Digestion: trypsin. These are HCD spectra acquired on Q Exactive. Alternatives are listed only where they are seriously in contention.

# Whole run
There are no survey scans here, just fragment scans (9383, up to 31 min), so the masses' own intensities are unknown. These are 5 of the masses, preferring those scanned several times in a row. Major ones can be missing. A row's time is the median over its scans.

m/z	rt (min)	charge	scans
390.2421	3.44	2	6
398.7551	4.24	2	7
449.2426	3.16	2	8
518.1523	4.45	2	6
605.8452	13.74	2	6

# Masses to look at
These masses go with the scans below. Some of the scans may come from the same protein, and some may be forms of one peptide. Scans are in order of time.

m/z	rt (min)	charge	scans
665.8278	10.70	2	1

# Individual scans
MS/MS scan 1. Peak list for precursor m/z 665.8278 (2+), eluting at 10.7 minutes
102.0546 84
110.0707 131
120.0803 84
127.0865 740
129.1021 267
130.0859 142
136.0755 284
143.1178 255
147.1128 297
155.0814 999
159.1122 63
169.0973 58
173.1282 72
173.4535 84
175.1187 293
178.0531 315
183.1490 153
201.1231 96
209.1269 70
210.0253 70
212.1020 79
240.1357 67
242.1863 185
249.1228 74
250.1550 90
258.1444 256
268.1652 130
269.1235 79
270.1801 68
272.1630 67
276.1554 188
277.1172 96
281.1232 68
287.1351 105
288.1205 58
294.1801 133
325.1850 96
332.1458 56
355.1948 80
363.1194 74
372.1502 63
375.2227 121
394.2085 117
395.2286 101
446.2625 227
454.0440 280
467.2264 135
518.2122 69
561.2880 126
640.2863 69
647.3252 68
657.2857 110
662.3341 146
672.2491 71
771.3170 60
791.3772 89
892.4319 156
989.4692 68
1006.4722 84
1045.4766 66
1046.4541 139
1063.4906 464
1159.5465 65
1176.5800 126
Call: PLNNTETDAVEK, firm
Assignments:
102.05 immonium E
129.10 y1-18
130.09 y1-17
147.11 y1
183.15 a2
258.14 y2-18
276.16 y2
288.12 TDA internal
325.19 b3
332.15 TET internal
375.22 y3
446.26 y4
561.29 y5
662.33 y6
791.38 y7
892.43 y8
1006.47 y9

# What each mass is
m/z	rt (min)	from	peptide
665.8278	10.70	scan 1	PLNNTETDAVEK